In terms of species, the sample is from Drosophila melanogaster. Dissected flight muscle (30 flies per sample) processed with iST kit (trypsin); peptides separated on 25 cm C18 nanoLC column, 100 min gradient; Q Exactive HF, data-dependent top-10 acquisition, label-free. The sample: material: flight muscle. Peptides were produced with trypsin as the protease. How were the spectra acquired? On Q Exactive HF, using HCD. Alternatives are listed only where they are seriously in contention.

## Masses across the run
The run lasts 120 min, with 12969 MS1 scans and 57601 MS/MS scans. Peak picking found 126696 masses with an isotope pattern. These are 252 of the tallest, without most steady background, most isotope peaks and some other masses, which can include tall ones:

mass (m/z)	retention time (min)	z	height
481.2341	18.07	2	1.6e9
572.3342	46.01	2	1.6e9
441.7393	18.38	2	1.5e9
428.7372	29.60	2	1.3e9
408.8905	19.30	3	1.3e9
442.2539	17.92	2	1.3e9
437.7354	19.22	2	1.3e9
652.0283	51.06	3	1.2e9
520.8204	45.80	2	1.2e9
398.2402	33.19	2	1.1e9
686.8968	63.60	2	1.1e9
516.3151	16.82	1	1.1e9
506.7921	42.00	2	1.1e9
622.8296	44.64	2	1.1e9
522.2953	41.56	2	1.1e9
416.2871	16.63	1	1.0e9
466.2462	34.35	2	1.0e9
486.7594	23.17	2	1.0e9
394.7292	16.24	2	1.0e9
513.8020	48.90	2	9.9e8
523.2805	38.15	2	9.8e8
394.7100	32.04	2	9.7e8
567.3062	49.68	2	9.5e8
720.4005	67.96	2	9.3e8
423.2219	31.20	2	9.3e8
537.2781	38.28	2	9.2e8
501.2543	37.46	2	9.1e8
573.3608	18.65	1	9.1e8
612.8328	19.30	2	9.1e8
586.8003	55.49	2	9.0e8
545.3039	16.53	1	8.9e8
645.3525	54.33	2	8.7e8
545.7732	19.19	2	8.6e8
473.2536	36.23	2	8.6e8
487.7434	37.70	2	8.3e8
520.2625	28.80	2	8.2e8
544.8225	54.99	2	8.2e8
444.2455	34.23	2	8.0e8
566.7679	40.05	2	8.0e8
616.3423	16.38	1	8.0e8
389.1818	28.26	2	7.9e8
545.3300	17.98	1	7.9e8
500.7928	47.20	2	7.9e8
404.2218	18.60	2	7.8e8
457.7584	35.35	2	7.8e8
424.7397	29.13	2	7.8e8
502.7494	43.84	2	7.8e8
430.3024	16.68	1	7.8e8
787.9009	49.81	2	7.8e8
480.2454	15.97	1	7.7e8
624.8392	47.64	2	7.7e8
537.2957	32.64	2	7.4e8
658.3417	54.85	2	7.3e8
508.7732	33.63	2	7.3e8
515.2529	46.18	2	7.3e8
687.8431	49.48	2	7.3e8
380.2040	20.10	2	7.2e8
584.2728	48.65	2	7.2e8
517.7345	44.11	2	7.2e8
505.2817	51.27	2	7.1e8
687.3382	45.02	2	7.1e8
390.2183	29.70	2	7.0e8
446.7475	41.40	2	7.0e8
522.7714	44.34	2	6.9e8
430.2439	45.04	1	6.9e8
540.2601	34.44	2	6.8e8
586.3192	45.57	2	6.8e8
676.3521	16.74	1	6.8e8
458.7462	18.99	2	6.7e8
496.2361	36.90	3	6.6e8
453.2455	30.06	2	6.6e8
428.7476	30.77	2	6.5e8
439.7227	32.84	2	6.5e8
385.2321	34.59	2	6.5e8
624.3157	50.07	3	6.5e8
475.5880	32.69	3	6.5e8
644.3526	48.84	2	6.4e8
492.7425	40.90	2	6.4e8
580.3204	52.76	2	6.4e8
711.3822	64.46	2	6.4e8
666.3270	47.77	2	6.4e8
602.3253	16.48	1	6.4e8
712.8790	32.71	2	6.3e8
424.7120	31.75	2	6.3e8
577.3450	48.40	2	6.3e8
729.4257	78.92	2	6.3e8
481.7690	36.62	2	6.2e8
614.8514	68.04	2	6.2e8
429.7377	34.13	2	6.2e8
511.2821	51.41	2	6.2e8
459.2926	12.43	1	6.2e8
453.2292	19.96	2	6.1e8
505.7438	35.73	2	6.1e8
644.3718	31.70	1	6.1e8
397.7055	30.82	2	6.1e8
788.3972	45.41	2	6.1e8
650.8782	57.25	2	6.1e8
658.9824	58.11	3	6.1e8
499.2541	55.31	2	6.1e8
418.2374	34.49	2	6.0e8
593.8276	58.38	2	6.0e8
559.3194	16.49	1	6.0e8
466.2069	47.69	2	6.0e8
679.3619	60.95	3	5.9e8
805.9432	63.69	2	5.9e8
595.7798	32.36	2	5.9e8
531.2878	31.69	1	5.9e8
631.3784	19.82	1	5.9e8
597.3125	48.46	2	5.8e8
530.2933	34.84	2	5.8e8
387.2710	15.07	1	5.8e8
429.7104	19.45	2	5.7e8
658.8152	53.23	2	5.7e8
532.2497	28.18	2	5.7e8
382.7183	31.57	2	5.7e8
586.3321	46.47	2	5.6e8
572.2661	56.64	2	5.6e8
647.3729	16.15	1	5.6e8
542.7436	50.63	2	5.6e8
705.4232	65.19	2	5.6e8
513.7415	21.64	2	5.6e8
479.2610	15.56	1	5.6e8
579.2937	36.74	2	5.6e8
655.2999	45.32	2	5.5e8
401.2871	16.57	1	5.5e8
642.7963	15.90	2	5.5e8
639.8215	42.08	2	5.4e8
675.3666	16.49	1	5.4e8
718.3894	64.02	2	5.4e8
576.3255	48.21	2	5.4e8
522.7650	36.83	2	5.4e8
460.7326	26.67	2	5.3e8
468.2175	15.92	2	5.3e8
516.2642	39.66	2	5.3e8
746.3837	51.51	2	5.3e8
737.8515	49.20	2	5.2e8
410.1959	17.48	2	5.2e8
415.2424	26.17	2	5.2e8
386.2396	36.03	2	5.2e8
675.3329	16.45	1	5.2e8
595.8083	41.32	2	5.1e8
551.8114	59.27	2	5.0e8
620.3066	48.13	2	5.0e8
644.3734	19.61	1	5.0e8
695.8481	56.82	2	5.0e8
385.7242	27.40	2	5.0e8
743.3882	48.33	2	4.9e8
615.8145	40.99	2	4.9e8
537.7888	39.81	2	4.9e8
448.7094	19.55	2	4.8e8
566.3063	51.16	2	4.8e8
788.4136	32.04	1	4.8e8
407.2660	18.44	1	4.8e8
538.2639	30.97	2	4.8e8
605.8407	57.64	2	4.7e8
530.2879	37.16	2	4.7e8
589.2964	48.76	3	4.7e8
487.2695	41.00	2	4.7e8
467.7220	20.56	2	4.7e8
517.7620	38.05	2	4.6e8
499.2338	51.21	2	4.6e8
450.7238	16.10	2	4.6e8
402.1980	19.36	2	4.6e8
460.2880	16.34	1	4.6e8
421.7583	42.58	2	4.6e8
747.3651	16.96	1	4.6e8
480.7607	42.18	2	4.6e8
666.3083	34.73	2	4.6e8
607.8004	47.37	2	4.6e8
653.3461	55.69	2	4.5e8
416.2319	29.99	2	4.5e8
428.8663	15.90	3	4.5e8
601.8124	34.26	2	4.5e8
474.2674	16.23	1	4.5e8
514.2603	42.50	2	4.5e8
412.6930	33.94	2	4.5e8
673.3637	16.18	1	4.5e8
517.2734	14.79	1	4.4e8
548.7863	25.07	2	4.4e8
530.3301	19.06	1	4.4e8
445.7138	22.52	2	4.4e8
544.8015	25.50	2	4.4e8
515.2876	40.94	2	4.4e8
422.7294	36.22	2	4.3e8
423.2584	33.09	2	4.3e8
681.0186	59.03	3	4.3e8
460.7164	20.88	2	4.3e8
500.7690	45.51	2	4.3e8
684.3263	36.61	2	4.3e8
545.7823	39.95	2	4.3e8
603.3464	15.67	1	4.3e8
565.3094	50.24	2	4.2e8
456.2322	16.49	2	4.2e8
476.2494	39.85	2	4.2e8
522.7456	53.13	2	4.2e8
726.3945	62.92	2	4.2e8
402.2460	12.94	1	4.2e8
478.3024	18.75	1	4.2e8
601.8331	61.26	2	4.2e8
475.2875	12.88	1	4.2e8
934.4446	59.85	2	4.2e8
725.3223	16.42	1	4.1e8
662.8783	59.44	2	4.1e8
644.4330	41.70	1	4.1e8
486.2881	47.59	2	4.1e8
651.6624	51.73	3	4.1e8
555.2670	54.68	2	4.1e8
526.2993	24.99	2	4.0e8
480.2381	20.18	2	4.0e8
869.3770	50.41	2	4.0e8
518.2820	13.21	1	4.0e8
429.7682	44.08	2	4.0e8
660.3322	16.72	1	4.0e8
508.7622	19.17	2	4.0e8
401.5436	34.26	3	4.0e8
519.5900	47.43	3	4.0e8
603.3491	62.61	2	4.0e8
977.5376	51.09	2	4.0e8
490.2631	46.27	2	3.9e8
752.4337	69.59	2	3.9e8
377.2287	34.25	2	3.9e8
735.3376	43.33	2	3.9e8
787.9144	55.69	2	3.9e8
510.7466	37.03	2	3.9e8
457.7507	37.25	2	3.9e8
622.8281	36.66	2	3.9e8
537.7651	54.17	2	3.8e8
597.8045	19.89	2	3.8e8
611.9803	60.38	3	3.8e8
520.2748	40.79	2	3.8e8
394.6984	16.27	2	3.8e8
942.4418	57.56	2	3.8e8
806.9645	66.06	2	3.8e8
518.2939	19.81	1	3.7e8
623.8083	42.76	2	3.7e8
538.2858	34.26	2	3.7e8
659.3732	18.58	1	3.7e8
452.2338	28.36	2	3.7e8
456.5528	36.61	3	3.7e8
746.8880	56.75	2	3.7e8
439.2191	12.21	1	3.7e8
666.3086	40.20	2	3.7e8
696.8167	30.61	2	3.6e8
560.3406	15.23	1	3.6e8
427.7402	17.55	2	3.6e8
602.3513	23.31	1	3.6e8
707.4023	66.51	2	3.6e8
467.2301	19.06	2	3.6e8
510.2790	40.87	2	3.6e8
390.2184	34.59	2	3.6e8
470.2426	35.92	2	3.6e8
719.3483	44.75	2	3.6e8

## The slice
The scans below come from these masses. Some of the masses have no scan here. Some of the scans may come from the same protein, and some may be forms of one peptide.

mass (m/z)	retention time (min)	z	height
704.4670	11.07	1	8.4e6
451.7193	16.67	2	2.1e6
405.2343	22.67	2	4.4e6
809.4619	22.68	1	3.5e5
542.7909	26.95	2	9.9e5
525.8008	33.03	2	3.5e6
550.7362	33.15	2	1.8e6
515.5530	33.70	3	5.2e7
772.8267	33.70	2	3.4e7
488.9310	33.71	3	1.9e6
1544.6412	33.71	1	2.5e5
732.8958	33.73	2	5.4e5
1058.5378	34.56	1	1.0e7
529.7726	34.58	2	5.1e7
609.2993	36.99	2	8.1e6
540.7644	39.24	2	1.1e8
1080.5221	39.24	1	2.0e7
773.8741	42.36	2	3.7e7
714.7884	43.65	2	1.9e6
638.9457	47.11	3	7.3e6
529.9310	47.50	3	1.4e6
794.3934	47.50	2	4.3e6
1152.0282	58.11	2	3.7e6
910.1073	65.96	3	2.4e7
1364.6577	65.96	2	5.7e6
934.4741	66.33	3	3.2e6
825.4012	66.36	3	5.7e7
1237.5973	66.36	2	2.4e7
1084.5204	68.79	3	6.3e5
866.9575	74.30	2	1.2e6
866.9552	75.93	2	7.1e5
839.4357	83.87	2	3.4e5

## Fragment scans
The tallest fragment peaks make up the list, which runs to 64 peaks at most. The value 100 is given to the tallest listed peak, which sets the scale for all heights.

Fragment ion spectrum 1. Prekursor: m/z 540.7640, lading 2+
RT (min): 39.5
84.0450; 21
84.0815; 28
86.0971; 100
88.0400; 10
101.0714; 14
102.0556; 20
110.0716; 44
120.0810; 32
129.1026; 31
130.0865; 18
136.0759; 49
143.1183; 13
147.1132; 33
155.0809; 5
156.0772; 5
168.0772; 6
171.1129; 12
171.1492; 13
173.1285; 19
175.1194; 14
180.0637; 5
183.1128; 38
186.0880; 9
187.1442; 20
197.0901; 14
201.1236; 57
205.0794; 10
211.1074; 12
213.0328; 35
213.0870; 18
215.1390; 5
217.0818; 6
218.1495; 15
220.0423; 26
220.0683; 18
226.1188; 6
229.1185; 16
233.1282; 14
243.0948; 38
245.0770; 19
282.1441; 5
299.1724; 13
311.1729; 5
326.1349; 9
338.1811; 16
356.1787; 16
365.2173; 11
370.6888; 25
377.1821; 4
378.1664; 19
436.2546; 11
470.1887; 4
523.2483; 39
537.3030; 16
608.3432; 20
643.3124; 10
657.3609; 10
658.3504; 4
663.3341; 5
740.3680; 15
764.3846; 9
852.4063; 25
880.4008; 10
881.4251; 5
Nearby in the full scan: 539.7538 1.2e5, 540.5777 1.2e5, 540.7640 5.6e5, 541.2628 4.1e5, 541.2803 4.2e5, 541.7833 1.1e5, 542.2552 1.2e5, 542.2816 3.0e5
Peak labels: 201.1236 [a2], 147.1132 [y1], 120.0810 [immonium F], 129.1026 [y1-H2O], 84.0815 [immonium K-NH3], 852.4063 [y8], 84.0450 [immonium E-H2O], 102.0556 [a1], 608.3432 [y6], 130.0865 [y1-NH3], 229.1185 [b2], 537.3030 [y5], 218.1495 [y2], 211.1074 [b2-H2O], 436.2546 [y4], 365.2173 [y3], 88.0400 [immonium D], 326.1349 [b3-H2O]
Candidate peptides: {"EVDEATAFAK": "confident, 99%"}
Source protein: Pyruvate dehydrogenase E1 component subunit alpha (Pdha1, Q7KVX1)

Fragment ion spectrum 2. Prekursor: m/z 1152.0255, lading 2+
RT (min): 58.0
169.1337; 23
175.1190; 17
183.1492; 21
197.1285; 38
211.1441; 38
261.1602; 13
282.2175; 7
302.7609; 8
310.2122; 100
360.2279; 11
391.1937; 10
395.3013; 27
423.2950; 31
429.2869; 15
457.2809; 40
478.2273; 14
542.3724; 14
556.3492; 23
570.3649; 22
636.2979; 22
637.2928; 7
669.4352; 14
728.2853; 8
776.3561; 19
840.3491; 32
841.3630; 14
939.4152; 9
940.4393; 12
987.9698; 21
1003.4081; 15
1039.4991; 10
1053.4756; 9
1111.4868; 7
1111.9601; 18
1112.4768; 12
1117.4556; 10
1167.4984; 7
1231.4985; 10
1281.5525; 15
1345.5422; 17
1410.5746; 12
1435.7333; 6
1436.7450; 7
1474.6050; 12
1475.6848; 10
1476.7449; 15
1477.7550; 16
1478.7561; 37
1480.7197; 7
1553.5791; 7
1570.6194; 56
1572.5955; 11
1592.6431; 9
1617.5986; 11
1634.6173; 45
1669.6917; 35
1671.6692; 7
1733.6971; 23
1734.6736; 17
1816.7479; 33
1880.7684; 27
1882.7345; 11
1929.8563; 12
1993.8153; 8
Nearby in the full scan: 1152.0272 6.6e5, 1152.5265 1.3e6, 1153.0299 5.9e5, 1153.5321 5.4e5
Peak labels: 310.2122 [b3], 1570.6194 [y14-CH4SO], 1634.6173 [y14], 457.2809 [int. PVIF], 197.1285 [int. PV], 211.1441 [b2], 1669.6917 [y15-CH4SO], 1816.7479 [y16-CH4SO], 840.3491 [y8], 423.2950 [b4], 1880.7684 [y16], 395.3013 [a4], 169.1337 [int. PV-CO], 1733.6971 [y15], 556.3492 [int. PVIFV], 636.2979 [y6], 570.3649 [b5], 183.1492 [a2], 776.3561 [y8-CH4SO], 175.1190 [y1], 1345.5422 [y12], 1003.4081 [y9], 1281.5525 [y12-CH4SO], 542.3724 [a5], 669.4352 [b6], 478.2273 [y4], 261.1602 [int. IF], 1474.6050 [y13], 1617.5986 [y14-NH3], 360.2279 [int. VIF], 1117.4556 [y10], 1231.4985 [y11], 391.1937 [y3], 939.4152 [y9-CH4SO], 1993.8153 [y17], 1167.4984 [y11-CH4SO], 282.2175 [a3]
Candidate peptides: {"LPVIFVC[Carbamidomethyl]ENNNYGM[Oxidation]GTSSER": "confident, 99%"}
Source protein: Pyruvate dehydrogenase E1 component subunit alpha (Pdha1, Q7KVX1)

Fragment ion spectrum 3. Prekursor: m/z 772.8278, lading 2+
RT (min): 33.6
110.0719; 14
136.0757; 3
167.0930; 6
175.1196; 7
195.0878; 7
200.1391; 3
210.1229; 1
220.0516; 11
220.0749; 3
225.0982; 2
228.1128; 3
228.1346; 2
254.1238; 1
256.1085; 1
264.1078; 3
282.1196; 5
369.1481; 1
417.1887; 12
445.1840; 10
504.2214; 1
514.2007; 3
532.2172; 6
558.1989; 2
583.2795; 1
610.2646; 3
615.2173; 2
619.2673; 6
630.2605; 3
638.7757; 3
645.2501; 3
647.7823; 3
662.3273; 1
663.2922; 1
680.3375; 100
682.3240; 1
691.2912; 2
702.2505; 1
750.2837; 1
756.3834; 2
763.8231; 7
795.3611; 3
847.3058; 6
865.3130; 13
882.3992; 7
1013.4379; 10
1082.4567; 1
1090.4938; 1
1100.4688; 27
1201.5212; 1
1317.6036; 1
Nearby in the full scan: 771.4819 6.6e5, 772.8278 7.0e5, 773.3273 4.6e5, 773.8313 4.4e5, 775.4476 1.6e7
Peak labels: 680.3375 [y6], 1100.4688 [y10], 110.0719 [immonium H], 865.3130 [b8], 417.1887 [a4], 1013.4379 [y9], 445.1840 [b4], 763.8231 [prec-H2O 2+], 195.0878 [int. GH], 175.1196 [y1], 882.3992 [y8], 532.2172 [b5], 847.3058 [b8-H2O], 619.2673 [y11 2+], 167.0930 [int. GH-CO], 282.1196 [int. SGH], 136.0757 [immonium Y], 610.2646 [y11-H2O 2+], 647.7823 [y12 2+], 645.2501 [b6-H2O], 264.1078 [int. SGH-H2O], 795.3611 [y7], 638.7757 [y12-H2O 2+], 514.2007 [b5-H2O], 225.0982 [int. HS], 691.2912 [y13 2+], 504.2214 [a5], 583.2795 [y5], 662.3273 [y6-H2O], 1082.4567 [y10-H2O], 750.2837 [b7]
Candidate peptides: {"YSGHSMSDPGTSYR": "confident, 99%"}
Source protein: Pyruvate dehydrogenase E1 component subunit alpha (Pdha1, Q7KVX1)

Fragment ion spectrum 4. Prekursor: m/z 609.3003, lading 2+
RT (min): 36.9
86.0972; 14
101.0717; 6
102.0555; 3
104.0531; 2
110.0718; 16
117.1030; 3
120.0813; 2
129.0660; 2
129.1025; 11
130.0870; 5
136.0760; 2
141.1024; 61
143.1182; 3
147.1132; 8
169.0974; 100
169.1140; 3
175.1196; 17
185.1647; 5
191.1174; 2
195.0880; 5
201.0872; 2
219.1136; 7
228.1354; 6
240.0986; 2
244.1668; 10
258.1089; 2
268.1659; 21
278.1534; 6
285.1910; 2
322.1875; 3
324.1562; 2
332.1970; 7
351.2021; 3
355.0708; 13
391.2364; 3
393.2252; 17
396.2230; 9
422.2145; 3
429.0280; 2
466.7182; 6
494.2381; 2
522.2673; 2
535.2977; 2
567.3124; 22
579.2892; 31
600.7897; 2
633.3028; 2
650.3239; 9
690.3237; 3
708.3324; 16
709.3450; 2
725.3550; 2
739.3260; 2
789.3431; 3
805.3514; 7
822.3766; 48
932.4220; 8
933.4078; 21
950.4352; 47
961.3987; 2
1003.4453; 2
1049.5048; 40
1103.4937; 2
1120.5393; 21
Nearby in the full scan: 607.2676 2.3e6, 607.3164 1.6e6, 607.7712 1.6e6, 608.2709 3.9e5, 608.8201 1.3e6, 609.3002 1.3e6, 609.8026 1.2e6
Peak labels: 169.0974 [b2], 141.1024 [a2], 822.3766 [y7], 950.4352 [y8], 1049.5048 [y9], 579.2892 [y5], 268.1659 [b3], 933.4078 [y8-NH3], 1120.5393 [y10], 175.1196 [y1], 393.2252 [y3], 708.3324 [y6], 396.2230 [b4], 932.4220 [y8-H2O], 219.1136 [int. AF], 805.3514 [y7-NH3], 466.7182 [y8-H2O 2+], 228.1354 [int. VQ], 101.0717 [immonium Q], 322.1875 [y2], 102.0555 [immonium E], 690.3237 [y6-H2O], 191.1174 [int. AF-CO], 240.0986 [int. GEA-H2O], 522.2673 [y4], 201.0872 [int. EA], 120.0813 [immonium F], 258.1089 [int. GEA], 600.7897 [prec-NH3 2+]
Candidate peptides: {"PAVQNEGEAFR": "confident, 99%"}
Source protein: GEO07775p1 (Dmel\CG11562, Q9VPN3)

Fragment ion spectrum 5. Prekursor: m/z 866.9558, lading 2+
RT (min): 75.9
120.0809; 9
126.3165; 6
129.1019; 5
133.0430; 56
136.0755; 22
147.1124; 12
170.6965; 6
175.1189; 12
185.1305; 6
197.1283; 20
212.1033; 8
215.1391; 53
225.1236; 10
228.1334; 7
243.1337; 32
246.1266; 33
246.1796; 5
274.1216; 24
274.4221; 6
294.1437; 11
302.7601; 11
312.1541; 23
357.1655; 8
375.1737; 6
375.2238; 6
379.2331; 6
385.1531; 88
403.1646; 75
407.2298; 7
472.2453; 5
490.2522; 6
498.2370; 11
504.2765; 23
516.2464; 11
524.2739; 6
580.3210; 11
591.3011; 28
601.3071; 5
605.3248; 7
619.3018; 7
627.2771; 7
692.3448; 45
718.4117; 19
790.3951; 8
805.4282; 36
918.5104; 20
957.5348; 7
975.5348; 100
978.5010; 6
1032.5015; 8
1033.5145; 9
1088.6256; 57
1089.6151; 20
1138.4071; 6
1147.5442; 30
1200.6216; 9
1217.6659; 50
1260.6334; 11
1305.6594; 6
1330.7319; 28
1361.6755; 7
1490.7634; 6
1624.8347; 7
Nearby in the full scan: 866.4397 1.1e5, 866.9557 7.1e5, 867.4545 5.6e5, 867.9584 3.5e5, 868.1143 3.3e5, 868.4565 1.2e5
Peak labels: 975.5348 [y9], 385.1531 [b3-H2O], 403.1646 [b3], 1088.6256 [y10], 133.0430 [immonium C(cam)], 215.1391 [a2], 1217.6659 [y11], 692.3448 [y6], 805.4282 [y7], 246.1266 [int. LC[Carbamidomethyl]-CO], 243.1337 [b2], 591.3011 [y5], 1330.7319 [y12], 274.1216 [int. LC[Carbamidomethyl]], 918.5104 [y8], 147.1124 [y1], 498.2370 [b4-H2O], 516.2464 [b4], 225.1236 [b2-H2O], 1200.6216 [y11-NH3], 957.5348 [y9-H2O], 627.2771 [b5-H2O], 375.2238 [y3], 490.2522 [y4], 375.1737 [a3], 1490.7634 [y13], 472.2453 [y4-H2O], 129.1019 [y1-H2O], 246.1796 [y2]
Candidate peptides: {"ELC[Carbamidomethyl]IELGLITTDEVK": "confident, 99%"}
Source protein: Pyruvate dehydrogenase E1 component subunit alpha (Pdha1, Q7KVX1)

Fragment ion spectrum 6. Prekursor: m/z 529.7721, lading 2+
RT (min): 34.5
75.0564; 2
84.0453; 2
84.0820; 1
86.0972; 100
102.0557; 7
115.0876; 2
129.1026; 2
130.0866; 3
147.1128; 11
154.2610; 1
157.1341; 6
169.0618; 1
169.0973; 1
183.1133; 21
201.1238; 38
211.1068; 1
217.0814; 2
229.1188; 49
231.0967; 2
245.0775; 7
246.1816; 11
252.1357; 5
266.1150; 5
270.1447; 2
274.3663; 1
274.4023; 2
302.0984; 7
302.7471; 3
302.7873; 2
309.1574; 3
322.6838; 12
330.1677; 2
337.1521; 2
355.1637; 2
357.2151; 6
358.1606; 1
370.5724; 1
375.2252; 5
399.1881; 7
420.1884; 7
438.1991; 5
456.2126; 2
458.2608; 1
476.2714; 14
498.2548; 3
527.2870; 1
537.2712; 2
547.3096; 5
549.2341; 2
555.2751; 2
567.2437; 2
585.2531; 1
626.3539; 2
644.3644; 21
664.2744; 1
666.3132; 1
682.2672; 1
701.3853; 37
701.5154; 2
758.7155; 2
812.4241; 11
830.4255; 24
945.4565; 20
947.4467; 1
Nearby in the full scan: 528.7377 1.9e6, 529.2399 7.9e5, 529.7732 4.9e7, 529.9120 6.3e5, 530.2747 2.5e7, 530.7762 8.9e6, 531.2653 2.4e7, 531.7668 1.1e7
Peak labels: 86.0972 [immonium L/I], 229.1188 [b2], 201.1238 [a2], 701.3853 [y7], 830.4255 [y8], 644.3644 [y6], 945.4565 [y9], 476.2714 [y4], 322.6838 [y6 2+], 812.4241 [y8-H2O], 246.1816 [y2], 147.1128 [y1], 245.0775 [int. DE], 302.0984 [int. DEG], 399.1881 [int. PATE], 102.0557 [immonium E], 357.2151 [y3-H2O], 252.1357 [int. PAT-H2O], 547.3096 [y5], 375.2252 [y3], 130.0866 [y1-NH3], 498.2548 [int. PATEV], 217.0814 [int. DE-CO], 84.0453 [immonium E-H2O], 231.0967 [int. TE], 626.3539 [y6-H2O], 129.1026 [y1-H2O], 355.1637 [int. EGPA], 270.1447 [int. PAT], 330.1677 [a3], 169.0973 [int. PA], 358.1606 [b3], 84.0820 [immonium K-NH3], 666.3132 [b7-H2O], 211.1068 [b2-H2O], 458.2608 [y4-H2O]
Candidate peptides: {"LDEGPATEVK": "confident, 99%"}
Source protein: Pyruvate dehydrogenase E1 component subunit alpha (Pdha1, Q7KVX1)

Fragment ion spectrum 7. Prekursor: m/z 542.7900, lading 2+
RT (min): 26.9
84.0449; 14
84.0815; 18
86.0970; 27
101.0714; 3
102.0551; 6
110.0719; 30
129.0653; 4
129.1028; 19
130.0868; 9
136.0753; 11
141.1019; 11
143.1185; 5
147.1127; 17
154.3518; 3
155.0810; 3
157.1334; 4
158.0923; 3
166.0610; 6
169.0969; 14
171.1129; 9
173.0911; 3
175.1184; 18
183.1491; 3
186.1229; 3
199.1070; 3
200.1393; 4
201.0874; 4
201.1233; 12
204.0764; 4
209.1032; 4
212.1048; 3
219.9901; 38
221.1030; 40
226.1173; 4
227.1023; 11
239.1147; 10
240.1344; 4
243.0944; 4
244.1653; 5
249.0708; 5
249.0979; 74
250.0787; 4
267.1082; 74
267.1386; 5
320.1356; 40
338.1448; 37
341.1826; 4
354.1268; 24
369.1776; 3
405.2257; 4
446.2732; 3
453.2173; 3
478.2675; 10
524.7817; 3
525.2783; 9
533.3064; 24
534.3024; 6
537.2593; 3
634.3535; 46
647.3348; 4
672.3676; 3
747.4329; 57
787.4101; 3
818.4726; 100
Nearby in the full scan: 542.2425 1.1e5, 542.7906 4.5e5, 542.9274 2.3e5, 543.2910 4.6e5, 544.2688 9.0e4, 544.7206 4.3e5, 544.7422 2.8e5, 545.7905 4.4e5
Peak labels: 818.4726 [y8], 249.0979 [b2-H2O], 267.1082 [b2], 747.4329 [y7], 634.3535 [y6], 320.1356 [b3-H2O], 338.1448 [b3], 110.0719 [immonium H], 86.0970 [immonium L/I], 533.3064 [y5], 175.1184 [y1], 84.0449 [immonium E-H2O], 239.1147 [a2], 478.2675 [y9 2+], 102.0551 [a1], 209.1032 [int. HA], 446.2732 [y4], 158.0923 [y1-NH3]
Candidate peptides: {"EHALTSGTIR": "confident, 99%"}
Source protein: Elongin-C (EloC, Q7JWD6)

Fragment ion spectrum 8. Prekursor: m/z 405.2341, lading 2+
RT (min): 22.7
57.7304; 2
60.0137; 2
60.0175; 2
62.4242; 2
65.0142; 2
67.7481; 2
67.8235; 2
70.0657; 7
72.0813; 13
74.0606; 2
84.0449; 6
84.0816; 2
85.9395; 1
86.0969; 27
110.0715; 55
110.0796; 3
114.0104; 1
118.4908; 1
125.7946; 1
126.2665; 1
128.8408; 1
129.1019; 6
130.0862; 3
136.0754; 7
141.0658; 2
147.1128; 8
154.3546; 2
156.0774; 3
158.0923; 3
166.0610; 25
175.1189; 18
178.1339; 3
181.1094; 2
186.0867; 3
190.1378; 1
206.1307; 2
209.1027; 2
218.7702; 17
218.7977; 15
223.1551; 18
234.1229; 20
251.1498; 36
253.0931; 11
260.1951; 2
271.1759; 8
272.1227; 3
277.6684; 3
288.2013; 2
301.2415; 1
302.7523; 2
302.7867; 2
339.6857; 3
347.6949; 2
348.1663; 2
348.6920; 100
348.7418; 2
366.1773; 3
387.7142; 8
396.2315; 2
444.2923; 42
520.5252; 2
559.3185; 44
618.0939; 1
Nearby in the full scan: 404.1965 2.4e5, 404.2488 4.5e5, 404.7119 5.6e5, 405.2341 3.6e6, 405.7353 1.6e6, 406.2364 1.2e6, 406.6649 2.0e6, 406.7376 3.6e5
Peak labels: 348.6920 [y6 2+], 110.0715 [immonium H], 559.3185 [y5], 444.2923 [y4], 251.1498 [b2], 86.0969 [immonium L/I], 175.1189 [y1], 223.1551 [a2], 72.0813 [immonium V], 253.0931 [int. HD], 271.1759 [y2-NH3], 366.1773 [b3], 339.6857 [y6-H2O 2+], 272.1227 [int. DGV], 158.0923 [y1-NH3], 348.1663 [b3-H2O], 288.2013 [y2], 396.2315 [prec-H2O 2+]
Candidate peptides: {"LHDGVLR": "probable, 95%"}
Source protein: GEO07775p1 (Dmel\CG11562, Q9VPN3)

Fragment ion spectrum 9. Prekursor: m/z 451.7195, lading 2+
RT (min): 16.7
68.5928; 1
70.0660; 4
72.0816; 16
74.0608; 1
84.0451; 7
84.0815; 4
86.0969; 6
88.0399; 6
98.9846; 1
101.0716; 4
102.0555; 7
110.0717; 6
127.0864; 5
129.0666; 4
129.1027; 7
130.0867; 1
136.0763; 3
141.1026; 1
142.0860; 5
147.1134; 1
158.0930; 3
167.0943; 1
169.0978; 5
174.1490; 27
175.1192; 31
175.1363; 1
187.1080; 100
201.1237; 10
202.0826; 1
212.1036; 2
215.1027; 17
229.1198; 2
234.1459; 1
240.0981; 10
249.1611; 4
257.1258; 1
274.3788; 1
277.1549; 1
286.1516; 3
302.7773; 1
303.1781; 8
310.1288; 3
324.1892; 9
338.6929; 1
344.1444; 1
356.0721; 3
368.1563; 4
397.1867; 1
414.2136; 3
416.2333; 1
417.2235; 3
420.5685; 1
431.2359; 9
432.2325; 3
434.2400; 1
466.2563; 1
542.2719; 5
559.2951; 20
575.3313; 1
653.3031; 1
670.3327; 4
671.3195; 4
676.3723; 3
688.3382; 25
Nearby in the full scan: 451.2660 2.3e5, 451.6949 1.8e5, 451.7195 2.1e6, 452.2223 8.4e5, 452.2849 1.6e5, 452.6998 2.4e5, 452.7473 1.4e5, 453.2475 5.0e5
Peak labels: 187.1080 [a2], 175.1192 [y1], 688.3382 [y5], 559.2951 [y4], 215.1027 [b2], 72.0816 [immonium V], 201.1237 [int. VE-CO], 431.2359 [y3], 303.1781 [y2], 84.0451 [immonium E-H2O], 102.0555 [immonium E], 88.0399 [a1], 542.2719 [y4-NH3], 101.0716 [immonium Q], 670.3327 [y5-H2O], 286.1516 [y2-NH3], 414.2136 [y3-NH3], 158.0930 [y1-NH3], 229.1198 [int. VE], 257.1258 [int. QQ], 344.1444 [b3]
Candidate peptides: {"DVEQQQR": "confident, 99%"}
Source protein: GEO07775p1 (Dmel\CG11562, Q9VPN3)

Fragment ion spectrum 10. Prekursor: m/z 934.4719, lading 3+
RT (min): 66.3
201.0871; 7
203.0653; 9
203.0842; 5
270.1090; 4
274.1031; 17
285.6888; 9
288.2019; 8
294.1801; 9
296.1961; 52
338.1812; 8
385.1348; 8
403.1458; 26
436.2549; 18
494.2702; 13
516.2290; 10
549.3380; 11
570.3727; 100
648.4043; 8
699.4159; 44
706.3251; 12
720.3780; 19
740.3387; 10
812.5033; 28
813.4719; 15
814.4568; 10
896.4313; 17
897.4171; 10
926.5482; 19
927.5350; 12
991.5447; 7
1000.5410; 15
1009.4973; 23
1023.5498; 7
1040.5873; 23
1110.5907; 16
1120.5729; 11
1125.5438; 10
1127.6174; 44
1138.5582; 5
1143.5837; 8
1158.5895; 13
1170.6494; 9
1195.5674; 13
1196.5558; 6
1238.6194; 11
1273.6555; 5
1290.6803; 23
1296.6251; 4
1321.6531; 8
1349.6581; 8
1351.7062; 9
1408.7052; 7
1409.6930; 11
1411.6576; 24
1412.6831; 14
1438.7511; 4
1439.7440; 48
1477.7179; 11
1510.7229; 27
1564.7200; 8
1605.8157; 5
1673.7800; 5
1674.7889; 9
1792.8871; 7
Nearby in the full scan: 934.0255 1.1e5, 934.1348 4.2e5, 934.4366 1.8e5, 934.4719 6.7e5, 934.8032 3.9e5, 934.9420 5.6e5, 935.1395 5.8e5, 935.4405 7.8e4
Peak labels: 1510.7229 [b14], 403.1458 [b4], 1411.6576 [b13], 1009.4973 [b10], 274.1031 [b3], 1110.5907 [y9-H2O], 813.4719 [y6], 1195.5674 [b11], 706.3251 [b13 2+], 927.5350 [y7], 516.2290 [b5], 203.0653 [b2], 1674.7889 [b15 isotope], 288.2019 [y2], 1143.5837 [y19 2+], 385.1348 [b4-H2O], 338.1812 [int. SHL], 1792.8871 [y14], 1023.5498 [y8-H2O], 1273.6555 [y10-H2O], 1673.7800 [b15], 1296.6251 [b12]
Candidate peptides: {"SDAELGVSHLWTDVYSNNLEPK[Carboxymethyl]LR": "unlikely, 35%"}
Source protein: Pyruvate dehydrogenase E1 component subunit alpha (Pdha1, Q7KVX1), if the peptide is right

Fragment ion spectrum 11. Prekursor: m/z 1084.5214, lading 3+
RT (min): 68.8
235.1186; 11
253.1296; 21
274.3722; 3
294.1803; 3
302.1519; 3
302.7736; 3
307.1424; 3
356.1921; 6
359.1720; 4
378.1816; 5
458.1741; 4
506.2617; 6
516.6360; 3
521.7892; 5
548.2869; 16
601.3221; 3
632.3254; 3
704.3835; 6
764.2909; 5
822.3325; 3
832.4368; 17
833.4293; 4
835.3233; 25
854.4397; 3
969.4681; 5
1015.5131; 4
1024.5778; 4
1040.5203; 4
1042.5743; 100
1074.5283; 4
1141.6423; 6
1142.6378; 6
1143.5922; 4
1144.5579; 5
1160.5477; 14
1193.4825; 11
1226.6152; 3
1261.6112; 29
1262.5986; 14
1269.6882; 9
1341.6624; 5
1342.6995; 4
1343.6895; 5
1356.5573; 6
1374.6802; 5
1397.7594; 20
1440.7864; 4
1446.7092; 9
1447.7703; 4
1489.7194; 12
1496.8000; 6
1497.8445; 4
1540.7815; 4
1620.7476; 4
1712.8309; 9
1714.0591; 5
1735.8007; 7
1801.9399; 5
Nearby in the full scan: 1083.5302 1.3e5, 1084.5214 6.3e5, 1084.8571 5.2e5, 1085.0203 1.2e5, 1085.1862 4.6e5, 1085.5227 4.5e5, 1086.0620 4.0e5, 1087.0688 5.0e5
Peak labels: 1042.5743 [y11], 835.3233 [b8], 1397.7594 [y15], 832.4368 [y9], 548.2869 [y5], 1193.4825 [b11], 1269.6882 [y13], 356.1921 [int. VGAQ], 1356.5573 [b12], 1142.6378 [y12 isotope], 1141.6423 [y12], 704.3835 [y7], 521.7892 [y11 2+], 378.1816 [y3], 764.2909 [b7], 359.1720 [int. PNF], 307.1424 [y2]
Candidate peptides: {"GGSMHMYAPNFYGGN[Deamidated]GIVGAQVPLGAGVGLAC[Carbamidomethyl]K": "probable, 85%", "GGSMHMYAPNFYGGNGIVGAQVPLGAGVGLAC[Carbamidomethyl]K via the M+1 peak": "unlikely, 5%"}
Source protein: Pyruvate dehydrogenase E1 component subunit alpha (Pdha1, Q7KVX1)

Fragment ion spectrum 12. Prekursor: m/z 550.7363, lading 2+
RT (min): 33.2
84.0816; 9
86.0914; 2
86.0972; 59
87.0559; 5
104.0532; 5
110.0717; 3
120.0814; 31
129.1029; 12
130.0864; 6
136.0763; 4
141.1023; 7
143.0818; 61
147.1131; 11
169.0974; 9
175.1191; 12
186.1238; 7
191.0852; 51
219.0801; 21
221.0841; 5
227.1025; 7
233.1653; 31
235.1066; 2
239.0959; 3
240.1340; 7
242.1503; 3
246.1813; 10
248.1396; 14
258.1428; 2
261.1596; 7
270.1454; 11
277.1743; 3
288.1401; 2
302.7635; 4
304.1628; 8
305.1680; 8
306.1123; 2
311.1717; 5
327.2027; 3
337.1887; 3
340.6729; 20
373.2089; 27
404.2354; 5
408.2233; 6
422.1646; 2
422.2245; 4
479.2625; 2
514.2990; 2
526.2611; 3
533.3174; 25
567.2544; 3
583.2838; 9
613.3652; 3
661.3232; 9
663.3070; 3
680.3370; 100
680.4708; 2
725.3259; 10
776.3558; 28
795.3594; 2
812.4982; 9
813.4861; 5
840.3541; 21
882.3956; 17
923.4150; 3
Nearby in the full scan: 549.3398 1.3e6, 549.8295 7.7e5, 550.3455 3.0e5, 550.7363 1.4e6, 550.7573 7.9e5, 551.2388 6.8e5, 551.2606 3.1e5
Against scan 3, this peptide measures about 444.18 Da lighter. Recurring here: that scan's y1, y5, y6, y7 and y8.
Peak labels: 680.3370 [y6], 191.0852 [a2], 219.0801 [b2], 340.6729 [y6 2+], 882.3956 [y8], 175.1191 [y1], 583.2838 [y5], 104.0532 [immonium M], 136.0763 [immonium Y], 663.3070 [y6-NH3], 526.2611 [y4], 795.3594 [y7], 306.1123 [b3]
Candidate peptides: {"SMSDPGTSYR": "confident, 99%"}
Source protein: Pyruvate dehydrogenase E1 component subunit alpha (Pdha1, Q7KVX1)

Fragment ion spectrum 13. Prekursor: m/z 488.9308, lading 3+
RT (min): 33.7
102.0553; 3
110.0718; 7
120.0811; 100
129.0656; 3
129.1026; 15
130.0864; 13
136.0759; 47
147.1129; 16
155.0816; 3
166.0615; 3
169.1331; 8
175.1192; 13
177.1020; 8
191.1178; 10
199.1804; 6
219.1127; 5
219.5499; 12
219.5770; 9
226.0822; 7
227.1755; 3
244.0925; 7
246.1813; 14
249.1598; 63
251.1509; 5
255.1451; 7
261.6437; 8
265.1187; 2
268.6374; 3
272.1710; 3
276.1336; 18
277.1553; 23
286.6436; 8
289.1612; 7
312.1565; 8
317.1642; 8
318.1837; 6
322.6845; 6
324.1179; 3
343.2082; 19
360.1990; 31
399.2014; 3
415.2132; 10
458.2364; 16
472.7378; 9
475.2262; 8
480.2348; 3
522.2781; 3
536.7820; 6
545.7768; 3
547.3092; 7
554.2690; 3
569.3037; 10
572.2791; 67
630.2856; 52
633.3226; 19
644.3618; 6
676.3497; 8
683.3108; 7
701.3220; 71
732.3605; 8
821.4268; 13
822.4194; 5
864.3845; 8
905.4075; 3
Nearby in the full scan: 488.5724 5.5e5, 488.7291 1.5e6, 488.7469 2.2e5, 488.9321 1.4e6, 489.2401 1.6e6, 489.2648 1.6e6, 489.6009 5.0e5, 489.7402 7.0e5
Compared with scan 6, the neutral mass is about 406.24 Da heavier. Recurring here: scan 6's y1, y2, y5, y6 and y6 2+.
Peak labels: 147.1129 [y1], 129.1026 [y1-H2O], 246.1813 [y2], 821.4268 [b7], 130.0864 [y1-NH3], 676.3497 [y12 2+], 110.0718 [immonium H], 547.3092 [y5], 644.3618 [y6], 322.6845 [y6 2+], 536.7820 [b10-H2O 2+], 318.1837 [b5 2+], 251.1509 [b2], 102.0553 [immonium E]
Candidate peptides: {"LHRLDEGPATEVK": "probable, 90%"}
Source protein: Pyruvate dehydrogenase E1 component subunit alpha (Pdha1, Q7KVX1)
Another precursor seems to contribute: LYEPDAGGR (2+), giving 175.1192 [y1], 277.1553 [b2], 289.1612 [y3], 360.1990 [y4], 475.2262 [y5], 572.2791 [y6], 701.3220 [y7], 864.3845 [y8]

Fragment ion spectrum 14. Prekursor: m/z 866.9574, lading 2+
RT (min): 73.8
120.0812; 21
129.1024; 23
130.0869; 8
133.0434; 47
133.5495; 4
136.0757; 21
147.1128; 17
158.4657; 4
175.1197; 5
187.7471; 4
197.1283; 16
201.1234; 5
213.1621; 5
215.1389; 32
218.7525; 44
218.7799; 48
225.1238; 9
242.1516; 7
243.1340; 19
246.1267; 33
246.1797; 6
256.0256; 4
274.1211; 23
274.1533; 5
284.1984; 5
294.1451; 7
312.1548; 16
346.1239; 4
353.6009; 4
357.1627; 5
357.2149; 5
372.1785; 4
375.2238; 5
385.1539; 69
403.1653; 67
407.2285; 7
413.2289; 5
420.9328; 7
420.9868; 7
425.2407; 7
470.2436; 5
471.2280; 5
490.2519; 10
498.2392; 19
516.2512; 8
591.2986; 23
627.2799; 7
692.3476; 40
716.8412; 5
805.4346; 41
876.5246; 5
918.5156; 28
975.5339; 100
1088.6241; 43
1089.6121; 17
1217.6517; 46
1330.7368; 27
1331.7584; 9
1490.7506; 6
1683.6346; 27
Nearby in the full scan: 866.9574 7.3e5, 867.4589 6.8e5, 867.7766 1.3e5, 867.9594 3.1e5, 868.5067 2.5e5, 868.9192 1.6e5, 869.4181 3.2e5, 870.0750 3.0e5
The same precursor as scan 5, but 2 min earlier. The peaks in common include scan 5's y5, y6, y7, y8, y9, y10, y11 and y12.
Peak labels: 975.5339 [y9], 385.1539 [b3-H2O], 403.1653 [b3], 133.0434 [immonium C(cam)], 1217.6517 [y11], 1088.6241 [y10], 805.4346 [y7], 692.3476 [y6], 246.1267 [int. LC[Carbamidomethyl]-CO], 215.1389 [a2], 918.5156 [y8], 1330.7368 [y12], 274.1211 [int. LC[Carbamidomethyl]], 591.2986 [y5], 129.1024 [y1-H2O], 498.2392 [b4-H2O], 243.1340 [b2], 147.1128 [y1], 490.2519 [y4], 225.1238 [b2-H2O], 516.2512 [b4], 130.0869 [y1-NH3], 627.2799 [b5-H2O], 246.1797 [y2], 357.2149 [y3-H2O], 375.2238 [y3], 284.1984 [int. LGL], 346.1239 [int. TDE]
Candidate peptides: {"ELC[Carbamidomethyl]IELGLITTDEVK": "confident, 99%"}
Source protein: Pyruvate dehydrogenase E1 component subunit alpha (Pdha1, Q7KVX1)

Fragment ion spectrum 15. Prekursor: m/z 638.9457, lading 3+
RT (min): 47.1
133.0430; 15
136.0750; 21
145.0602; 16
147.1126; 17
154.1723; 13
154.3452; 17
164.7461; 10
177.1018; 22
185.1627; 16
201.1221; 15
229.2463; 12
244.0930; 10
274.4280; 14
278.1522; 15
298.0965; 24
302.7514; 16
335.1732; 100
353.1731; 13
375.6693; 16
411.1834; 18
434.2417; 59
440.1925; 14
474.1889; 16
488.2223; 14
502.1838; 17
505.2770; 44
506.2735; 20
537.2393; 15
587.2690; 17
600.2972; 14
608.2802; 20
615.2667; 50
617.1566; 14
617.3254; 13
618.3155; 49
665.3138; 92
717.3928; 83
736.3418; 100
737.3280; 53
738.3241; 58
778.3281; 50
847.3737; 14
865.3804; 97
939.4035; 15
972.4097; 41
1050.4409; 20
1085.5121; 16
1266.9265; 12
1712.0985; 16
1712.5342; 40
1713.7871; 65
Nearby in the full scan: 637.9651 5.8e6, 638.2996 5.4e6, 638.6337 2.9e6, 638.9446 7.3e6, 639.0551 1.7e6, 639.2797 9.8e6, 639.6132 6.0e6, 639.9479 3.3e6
Peak labels: 335.1732 [y3], 736.3418 [y7], 665.3138 [y6], 434.2417 [y4], 778.3281 [b6], 615.2667 [b5], 505.2770 [y5], 298.0965 [int. C[Carbamidomethyl]H], 177.1018 [a2], 136.0750 [immonium Y], 1050.4409 [b9], 587.2690 [a5], 147.1126 [y1], 502.1838 [b4], 474.1889 [a4], 145.0602 [int. SG], 278.1522 [y2], 133.0430 [immonium C(cam)], 847.3737 [y8-H2O], 488.2223 [y9-H2O 2+]
Candidate peptides: {"GFC[Carbamidomethyl]HLYSGQEAC[Carbamidomethyl]AVGMK": "confident, 99%"}
Source protein: Pyruvate dehydrogenase E1 component subunit alpha (Pdha1, Q7KVX1)

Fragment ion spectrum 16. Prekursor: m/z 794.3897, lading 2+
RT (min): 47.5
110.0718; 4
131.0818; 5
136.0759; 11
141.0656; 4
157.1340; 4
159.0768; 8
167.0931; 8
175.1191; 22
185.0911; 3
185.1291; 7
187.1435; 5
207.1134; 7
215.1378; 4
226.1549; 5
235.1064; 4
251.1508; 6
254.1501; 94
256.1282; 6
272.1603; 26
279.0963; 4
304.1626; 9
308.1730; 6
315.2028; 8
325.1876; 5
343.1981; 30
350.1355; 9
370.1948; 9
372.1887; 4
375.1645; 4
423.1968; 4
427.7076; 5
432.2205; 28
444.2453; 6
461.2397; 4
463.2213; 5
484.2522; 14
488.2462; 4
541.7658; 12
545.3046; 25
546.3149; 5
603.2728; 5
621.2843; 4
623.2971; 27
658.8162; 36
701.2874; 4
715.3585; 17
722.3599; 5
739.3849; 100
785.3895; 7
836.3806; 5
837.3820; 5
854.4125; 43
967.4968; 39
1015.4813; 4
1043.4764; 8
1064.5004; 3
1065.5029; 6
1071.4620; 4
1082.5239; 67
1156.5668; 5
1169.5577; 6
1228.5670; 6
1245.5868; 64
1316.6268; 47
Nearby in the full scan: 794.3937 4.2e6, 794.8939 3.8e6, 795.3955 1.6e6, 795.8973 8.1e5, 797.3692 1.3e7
Peak labels: 739.3849 [y5], 254.1501 [b3-H2O], 1082.5239 [y8], 1245.5868 [y9], 1316.6268 [y10], 854.4125 [y6], 967.4968 [y7], 658.8162 [y10 2+], 343.1981 [b4], 432.2205 [y3], 623.2971 [y9 2+], 272.1603 [b3], 545.3046 [y4], 175.1191 [y1], 715.3585 [y11 2+], 484.2522 [y7 2+], 541.7658 [y8 2+], 136.0759 [immonium Y], 350.1355 [int. AYD], 304.1626 [y2], 315.2028 [a4], 159.0768 [b2], 1043.4764 [b9], 207.1134 [int. AY-CO], 785.3895 [prec-H2O 2+], 185.1291 [int. IA], 308.1730 [int. H[Carbamidomethyl]I], 1065.5029 [y8-NH3], 1228.5670 [y9-NH3], 1156.5668 [b10], 463.2213 [int. IAYD], 131.0818 [a2], 325.1876 [b4-H2O], 837.3820 [y6-NH3], 722.3599 [y5-NH3], 187.1435 [int. TI-CO], 427.7076 [y6 2+], 603.2728 [b6-H2O], 1015.4813 [a9], 110.0718 [immonium H], 157.1340 [int. IA-CO], 488.2462 [b5-H2O], 235.1064 [int. AY], 423.1968 [int. IDH[Carbamidomethyl]], 279.0963 [int. YD], 141.0656 [b2-H2O], 215.1378 [int. TI], 621.2843 [b6]
Candidate peptides: {"GTIAYDIDH[Carbamidomethyl]IQER": "probable, 90%"}
Source protein: Pyruvate dehydrogenase E1 component subunit alpha (Pdha1, Q7KVX1)

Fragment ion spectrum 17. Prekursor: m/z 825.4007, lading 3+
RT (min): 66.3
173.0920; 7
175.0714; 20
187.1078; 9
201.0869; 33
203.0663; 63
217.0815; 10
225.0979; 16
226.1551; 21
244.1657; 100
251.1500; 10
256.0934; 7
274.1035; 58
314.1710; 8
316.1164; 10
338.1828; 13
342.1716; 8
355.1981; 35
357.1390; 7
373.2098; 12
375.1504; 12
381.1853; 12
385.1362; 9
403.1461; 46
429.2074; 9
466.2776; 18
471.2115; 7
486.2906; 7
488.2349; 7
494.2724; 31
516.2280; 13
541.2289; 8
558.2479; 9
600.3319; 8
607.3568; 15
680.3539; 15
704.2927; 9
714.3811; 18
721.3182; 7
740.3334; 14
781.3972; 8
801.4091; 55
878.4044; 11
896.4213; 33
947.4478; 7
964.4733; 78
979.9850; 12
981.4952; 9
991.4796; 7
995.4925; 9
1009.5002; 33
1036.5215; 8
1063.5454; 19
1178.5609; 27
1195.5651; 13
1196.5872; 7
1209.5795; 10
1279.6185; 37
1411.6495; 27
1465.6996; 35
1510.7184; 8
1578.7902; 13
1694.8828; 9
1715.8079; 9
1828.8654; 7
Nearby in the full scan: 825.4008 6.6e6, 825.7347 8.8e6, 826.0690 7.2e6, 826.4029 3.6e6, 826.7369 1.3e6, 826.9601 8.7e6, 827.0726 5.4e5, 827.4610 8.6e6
Peak labels: 244.1657 [y2], 964.4733 [y8], 203.0663 [b2], 274.1035 [b3], 801.4091 [y7], 403.1461 [b4], 1279.6185 [y11], 355.1981 [y3-H2O], 1465.6996 [y12], 896.4213 [b9], 201.0869 [int. AE], 1009.5002 [b10], 1178.5609 [y10], 1411.6495 [b13], 226.1551 [y2-H2O], 175.0714 [a2], 1063.5454 [y9], 714.3811 [y6], 225.0979 [int. SH], 338.1828 [int. SHL], 516.2280 [b5], 1578.7902 [y13], 1195.5651 [b11], 979.9850 [y17 2+], 373.2098 [y3], 381.1853 [int. GVSH], 375.1504 [a4], 878.4044 [b9-H2O], 251.1500 [int. HL], 316.1164 [int. DAE], 217.0815 [int. TD], 187.1078 [y3 2+], 385.1362 [b4-H2O], 981.4952 [a10], 429.2074 [int. SNNL], 314.1710 [int. AEL], 1036.5215 [y18 2+], 1510.7184 [b14], 600.3319 [y5], 488.2349 [a5], 173.0920 [int. AE-CO], 486.2906 [y4], 947.4478 [y8-NH3], 991.4796 [b10-H2O], 256.0934 [b3-H2O]
Candidate peptides: {"SDAELGVSHLWTDVYSNNLEPK": "confident, 99%"}
Source protein: Pyruvate dehydrogenase E1 component subunit alpha (Pdha1, Q7KVX1)

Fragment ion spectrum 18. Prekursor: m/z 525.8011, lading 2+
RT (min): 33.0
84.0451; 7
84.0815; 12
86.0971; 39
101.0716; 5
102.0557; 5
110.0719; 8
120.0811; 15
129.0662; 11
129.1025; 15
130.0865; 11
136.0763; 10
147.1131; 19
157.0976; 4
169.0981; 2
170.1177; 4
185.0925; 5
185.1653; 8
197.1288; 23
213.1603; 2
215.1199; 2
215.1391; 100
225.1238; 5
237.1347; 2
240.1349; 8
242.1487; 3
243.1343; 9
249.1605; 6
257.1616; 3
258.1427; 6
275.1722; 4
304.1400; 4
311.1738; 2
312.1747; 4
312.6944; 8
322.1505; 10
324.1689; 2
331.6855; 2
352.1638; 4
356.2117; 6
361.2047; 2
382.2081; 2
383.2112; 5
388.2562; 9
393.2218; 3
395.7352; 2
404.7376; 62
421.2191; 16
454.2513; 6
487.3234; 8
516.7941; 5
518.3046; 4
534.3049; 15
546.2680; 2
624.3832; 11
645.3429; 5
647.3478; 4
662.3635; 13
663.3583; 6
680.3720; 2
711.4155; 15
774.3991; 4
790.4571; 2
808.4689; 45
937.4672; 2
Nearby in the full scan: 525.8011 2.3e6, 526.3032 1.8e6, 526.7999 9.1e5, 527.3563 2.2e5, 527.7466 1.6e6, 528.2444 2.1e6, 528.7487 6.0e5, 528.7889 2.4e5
Peak labels: 215.1391 [a2], 404.7376 [y7 2+], 808.4689 [y7], 86.0971 [immonium L/I], 147.1131 [y1], 421.2191 [int. PSHV], 129.1025 [y1-H2O], 534.3049 [int. PSHVL], 711.4155 [y6], 662.3635 [int. PSHVLQ], 84.0815 [immonium K-NH3], 624.3832 [y5], 130.0865 [y1-NH3], 322.1505 [int. PSH], 388.2562 [y3], 243.1343 [b2], 487.3234 [y4], 185.1653 [int. VL-CO], 110.0719 [immonium H], 312.6944 [y5 2+], 84.0451 [immonium E-H2O], 356.2117 [y6 2+], 258.1427 [y2-NH3], 102.0557 [a1], 185.0925 [int. PS], 516.7941 [prec-H2O 2+], 645.3429 [b6-H2O], 101.0716 [immonium Q], 225.1238 [b2-H2O], 157.0976 [int. PS-CO], 304.1400 [int. PSH-H2O], 275.1722 [y2], 257.1616 [y2-H2O], 242.1487 [int. LQ], 790.4571 [y7-H2O], 237.1347 [int. HV], 395.7352 [y7-H2O 2+], 546.2680 [b5-H2O], 324.1689 [int. SHV], 213.1603 [int. VL]
Candidate peptides: {"EIPSHVLQK": "confident, 99%"}
Source protein: Elongin-C (EloC, Q7JWD6)

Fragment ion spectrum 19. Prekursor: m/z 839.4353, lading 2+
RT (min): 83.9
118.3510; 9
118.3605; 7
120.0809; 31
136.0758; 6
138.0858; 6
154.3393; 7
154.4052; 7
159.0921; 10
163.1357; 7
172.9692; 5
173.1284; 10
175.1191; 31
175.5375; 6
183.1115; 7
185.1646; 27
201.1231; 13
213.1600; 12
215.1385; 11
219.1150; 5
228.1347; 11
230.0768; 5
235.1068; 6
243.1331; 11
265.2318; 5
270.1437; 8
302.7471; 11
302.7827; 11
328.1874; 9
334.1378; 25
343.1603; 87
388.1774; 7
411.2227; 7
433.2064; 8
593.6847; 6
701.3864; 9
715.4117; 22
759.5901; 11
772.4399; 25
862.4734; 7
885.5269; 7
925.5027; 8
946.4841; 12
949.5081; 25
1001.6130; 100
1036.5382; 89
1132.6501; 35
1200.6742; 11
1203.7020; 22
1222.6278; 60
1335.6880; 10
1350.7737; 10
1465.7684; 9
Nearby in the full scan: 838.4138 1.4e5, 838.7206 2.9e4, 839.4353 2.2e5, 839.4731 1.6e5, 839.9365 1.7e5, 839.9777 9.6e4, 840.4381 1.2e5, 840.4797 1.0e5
Peak labels: 1036.5382 [y9], 343.1603 [b3], 1222.6278 [y10], 120.0809 [immonium F], 175.1191 [y1], 949.5081 [y8], 715.4117 [y6], 228.1347 [b2], 243.1331 [int. LE], 215.1385 [int. LE-CO], 1335.6880 [y11], 159.0921 [immonium W], 862.4734 [y7], 235.1068 [int. SF], 230.0768 [int. ND]
Candidate peptides: {"LNDLWSSFLENALR": "confident, 99%"}
Source protein: Putative fatty acyl-CoA reductase CG5065 (CG5065, A1ZAI5)

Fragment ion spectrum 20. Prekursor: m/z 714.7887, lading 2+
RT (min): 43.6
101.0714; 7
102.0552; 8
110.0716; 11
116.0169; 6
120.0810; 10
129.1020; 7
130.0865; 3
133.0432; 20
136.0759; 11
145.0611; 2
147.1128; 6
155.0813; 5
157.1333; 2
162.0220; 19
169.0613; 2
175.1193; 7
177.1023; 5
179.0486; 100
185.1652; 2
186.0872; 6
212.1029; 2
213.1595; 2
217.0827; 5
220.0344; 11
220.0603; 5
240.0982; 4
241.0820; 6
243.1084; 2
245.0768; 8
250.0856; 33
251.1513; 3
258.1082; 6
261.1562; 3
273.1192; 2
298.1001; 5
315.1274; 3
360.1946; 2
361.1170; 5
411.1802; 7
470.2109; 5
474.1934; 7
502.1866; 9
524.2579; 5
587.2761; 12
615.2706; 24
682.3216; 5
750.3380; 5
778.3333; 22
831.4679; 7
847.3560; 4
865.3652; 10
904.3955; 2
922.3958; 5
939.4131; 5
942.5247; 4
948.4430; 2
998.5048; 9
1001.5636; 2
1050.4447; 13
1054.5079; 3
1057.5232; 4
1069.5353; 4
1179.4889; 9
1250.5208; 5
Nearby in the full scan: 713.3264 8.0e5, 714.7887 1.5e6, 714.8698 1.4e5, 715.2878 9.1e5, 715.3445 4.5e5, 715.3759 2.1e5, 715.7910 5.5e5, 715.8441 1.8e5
Against scan 15, this peptide measures about 486.25 Da lighter. The peaks in common include that scan's b4, b5, b6 and b9. Moved by the same mass: that scan's y7 to 250.0856 (y2 here).
Peak labels: 179.0486 [y1], 250.0856 [y2], 615.2706 [b5], 778.3333 [b6], 133.0432 [immonium C(cam)], 1050.4447 [b9], 587.2761 [a5], 110.0716 [immonium H], 136.0759 [immonium Y], 120.0810 [immonium F], 865.3652 [b7], 1179.4889 [b10], 502.1866 [b4], 102.0552 [immonium E], 101.0714 [immonium Q], 411.1802 [int. C[Carbamidomethyl]HL], 474.1934 [a4], 186.0872 [int. GQ], 258.1082 [int. QE], 750.3380 [a6], 177.1023 [a2], 1250.5208 [b11], 922.3958 [b8], 361.1170 [y3-H2O], 240.0982 [int. QE-H2O], 847.3560 [b7-H2O], 315.1274 [int. GQE], 251.1513 [int. HL], 273.1192 [int. SGQ], 145.0611 [int. SG]
Candidate peptides: {"GFC[Carbamidomethyl]HLYSGQEAC[Carbamidomethyl]": "confident, 99%"}
Source protein: Pyruvate dehydrogenase E1 component subunit alpha (Pdha1, Q7KVX1)

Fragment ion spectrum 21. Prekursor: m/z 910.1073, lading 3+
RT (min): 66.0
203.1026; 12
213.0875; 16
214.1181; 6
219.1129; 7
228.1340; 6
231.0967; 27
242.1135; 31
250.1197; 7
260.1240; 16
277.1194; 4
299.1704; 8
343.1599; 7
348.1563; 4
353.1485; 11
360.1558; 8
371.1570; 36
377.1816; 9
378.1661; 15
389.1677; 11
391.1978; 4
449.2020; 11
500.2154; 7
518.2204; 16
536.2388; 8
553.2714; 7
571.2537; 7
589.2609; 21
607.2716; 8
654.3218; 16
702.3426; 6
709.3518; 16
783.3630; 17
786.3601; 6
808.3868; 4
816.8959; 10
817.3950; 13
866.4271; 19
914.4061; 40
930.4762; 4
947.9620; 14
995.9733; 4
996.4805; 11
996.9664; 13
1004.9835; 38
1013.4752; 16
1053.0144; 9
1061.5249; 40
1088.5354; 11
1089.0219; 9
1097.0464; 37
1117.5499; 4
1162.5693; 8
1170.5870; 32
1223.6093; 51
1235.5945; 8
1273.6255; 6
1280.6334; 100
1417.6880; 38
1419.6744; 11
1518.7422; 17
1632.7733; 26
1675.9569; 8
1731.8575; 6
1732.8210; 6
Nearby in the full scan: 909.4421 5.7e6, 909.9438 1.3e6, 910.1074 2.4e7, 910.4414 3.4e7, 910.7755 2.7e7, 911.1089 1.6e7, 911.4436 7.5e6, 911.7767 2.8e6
Peak labels: 1280.6334 [y11], 1223.6093 [y10], 1061.5249 [y18 2+], 914.4061 [y7], 1417.6880 [y12], 1004.9835 [y17 2+], 1097.0464 [y19 2+], 371.1570 [b4-H2O], 1170.5870 [y20 2+], 242.1135 [b3-H2O], 231.0967 [int. TE], 1632.7733 [y14], 589.2609 [b6-H2O], 866.4271 [y15 2+], 1518.7422 [y13], 783.3630 [y6], 654.3218 [y5], 1013.4752 [y8], 709.3518 [y12 2+], 213.0875 [int. TE-H2O], 518.2204 [b5-H2O], 260.1240 [b3], 378.1661 [int. TEF], 947.9620 [y16 2+], 817.3950 [y14 2+ isotope], 203.1026 [int. TE-CO], 996.4805 [y17-NH3 2+], 389.1677 [b4], 1088.5354 [b20 2+], 449.2020 [int. ATEF], 816.8959 [y14 2+], 377.1816 [int. NYV], 1053.0144 [y18-NH3 2+], 607.2716 [b6], 360.1558 [int. TEF-H2O], 536.2388 [b5], 299.1704 [int. AIN], 219.1129 [int. FA], 553.2714 [y4], 1731.8575 [y15], 702.3426 [b7-H2O], 228.1340 [int. IN], 214.1181 [int. VN], 995.9733 [y17-H2O 2+], 348.1563 [int. EFA], 391.1978 [int. INY], 808.3868 [y14-NH3 2+], 277.1194 [int. EF]
Candidate peptides: {"SATEFAINYVNTHGPLVMETNTYR": "confident, 99%"}
Source protein: Pyruvate dehydrogenase E1 component subunit alpha (Pdha1, Q7KVX1)

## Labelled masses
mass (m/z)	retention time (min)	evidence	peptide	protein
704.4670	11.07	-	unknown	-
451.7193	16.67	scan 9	DVEQQQR	GEO07775p1 (Q9VPN3)
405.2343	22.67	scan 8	LHDGVLR	GEO07775p1 (Q9VPN3)
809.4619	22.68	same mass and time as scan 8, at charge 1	LHDGVLR	GEO07775p1 (Q9VPN3)
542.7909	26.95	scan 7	EHALTSGTIR	EloC
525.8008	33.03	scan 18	EIPSHVLQK	EloC
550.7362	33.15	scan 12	SMSDPGTSYR	Pdha1
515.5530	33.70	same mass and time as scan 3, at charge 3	YSGHSMSDPGTSYR	Pdha1
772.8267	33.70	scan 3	YSGHSMSDPGTSYR	Pdha1
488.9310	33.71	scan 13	LHRLDEGPATEVK	Pdha1
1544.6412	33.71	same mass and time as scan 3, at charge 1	YSGHSMSDPGTSYR	Pdha1
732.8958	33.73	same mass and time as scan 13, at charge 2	LHRLDEGPATEVK	Pdha1
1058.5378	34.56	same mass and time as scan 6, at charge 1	LDEGPATEVK	Pdha1
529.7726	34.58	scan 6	LDEGPATEVK	Pdha1
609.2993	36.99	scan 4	PAVQNEGEAFR	GEO07775p1 (Q9VPN3)
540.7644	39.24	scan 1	EVDEATAFAK	Pdha1
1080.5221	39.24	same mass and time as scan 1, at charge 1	EVDEATAFAK	Pdha1
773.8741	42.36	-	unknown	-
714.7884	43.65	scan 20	GFC[Carbamidomethyl]HLYSGQEAC[Carbamidomethyl]	Pdha1
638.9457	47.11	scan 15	GFC[Carbamidomethyl]HLYSGQEAC[Carbamidomethyl]AVGMK	Pdha1
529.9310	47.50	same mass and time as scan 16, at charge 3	GTIAYDIDH[Carbamidomethyl]IQER	Pdha1
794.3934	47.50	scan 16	GTIAYDIDH[Carbamidomethyl]IQER	Pdha1
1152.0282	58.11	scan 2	LPVIFVC[Carbamidomethyl]ENNNYGM[Oxidation]GTSSER	Pdha1
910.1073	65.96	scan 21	SATEFAINYVNTHGPLVMETNTYR	Pdha1
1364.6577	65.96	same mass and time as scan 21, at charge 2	SATEFAINYVNTHGPLVMETNTYR	Pdha1
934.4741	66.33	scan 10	SDAELGVSHLWTDVYSNNLEPK[Carboxymethyl]LR (only a guess)	Pdha1, if the peptide is right
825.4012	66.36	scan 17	SDAELGVSHLWTDVYSNNLEPK	Pdha1
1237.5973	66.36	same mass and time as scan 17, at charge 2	SDAELGVSHLWTDVYSNNLEPK	Pdha1
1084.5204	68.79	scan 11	GGSMHMYAPNFYGGN[Deamidated]GIVGAQVPLGAGVGLAC[Carbamidomethyl]K	Pdha1
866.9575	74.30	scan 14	ELC[Carbamidomethyl]IELGLITTDEVK	Pdha1
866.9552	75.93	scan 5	ELC[Carbamidomethyl]IELGLITTDEVK	Pdha1
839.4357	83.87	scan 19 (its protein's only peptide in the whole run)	LNDLWSSFLENALR	CG5065 (rests on one peptide)

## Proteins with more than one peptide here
- Scans 1, 2, 3, 5, 6, 11, 12, 13, 14, 15, 16, 17, 20 and 21: 13 peptides of Pyruvate dehydrogenase E1 component subunit alpha (Pdha1, Q7KVX1). These scans cover residues 91-103, 137-153, 198-230, 264-283, 312-349, 369-383, 392-423 and 426-438 of its 443 residues. Scan 10 may belong here too.
- Scans 4, 8 and 9: 3 peptides of GEO07775p1 (Dmel\CG11562, Q9VPN3). These scans cover residues 34-47 and 96-106 of its 125 residues.
- Scans 7 and 18: 2 peptides of Elongin-C (EloC, Q7JWD6). These scans cover residues 39-48 and 69-77 of its 117 residues.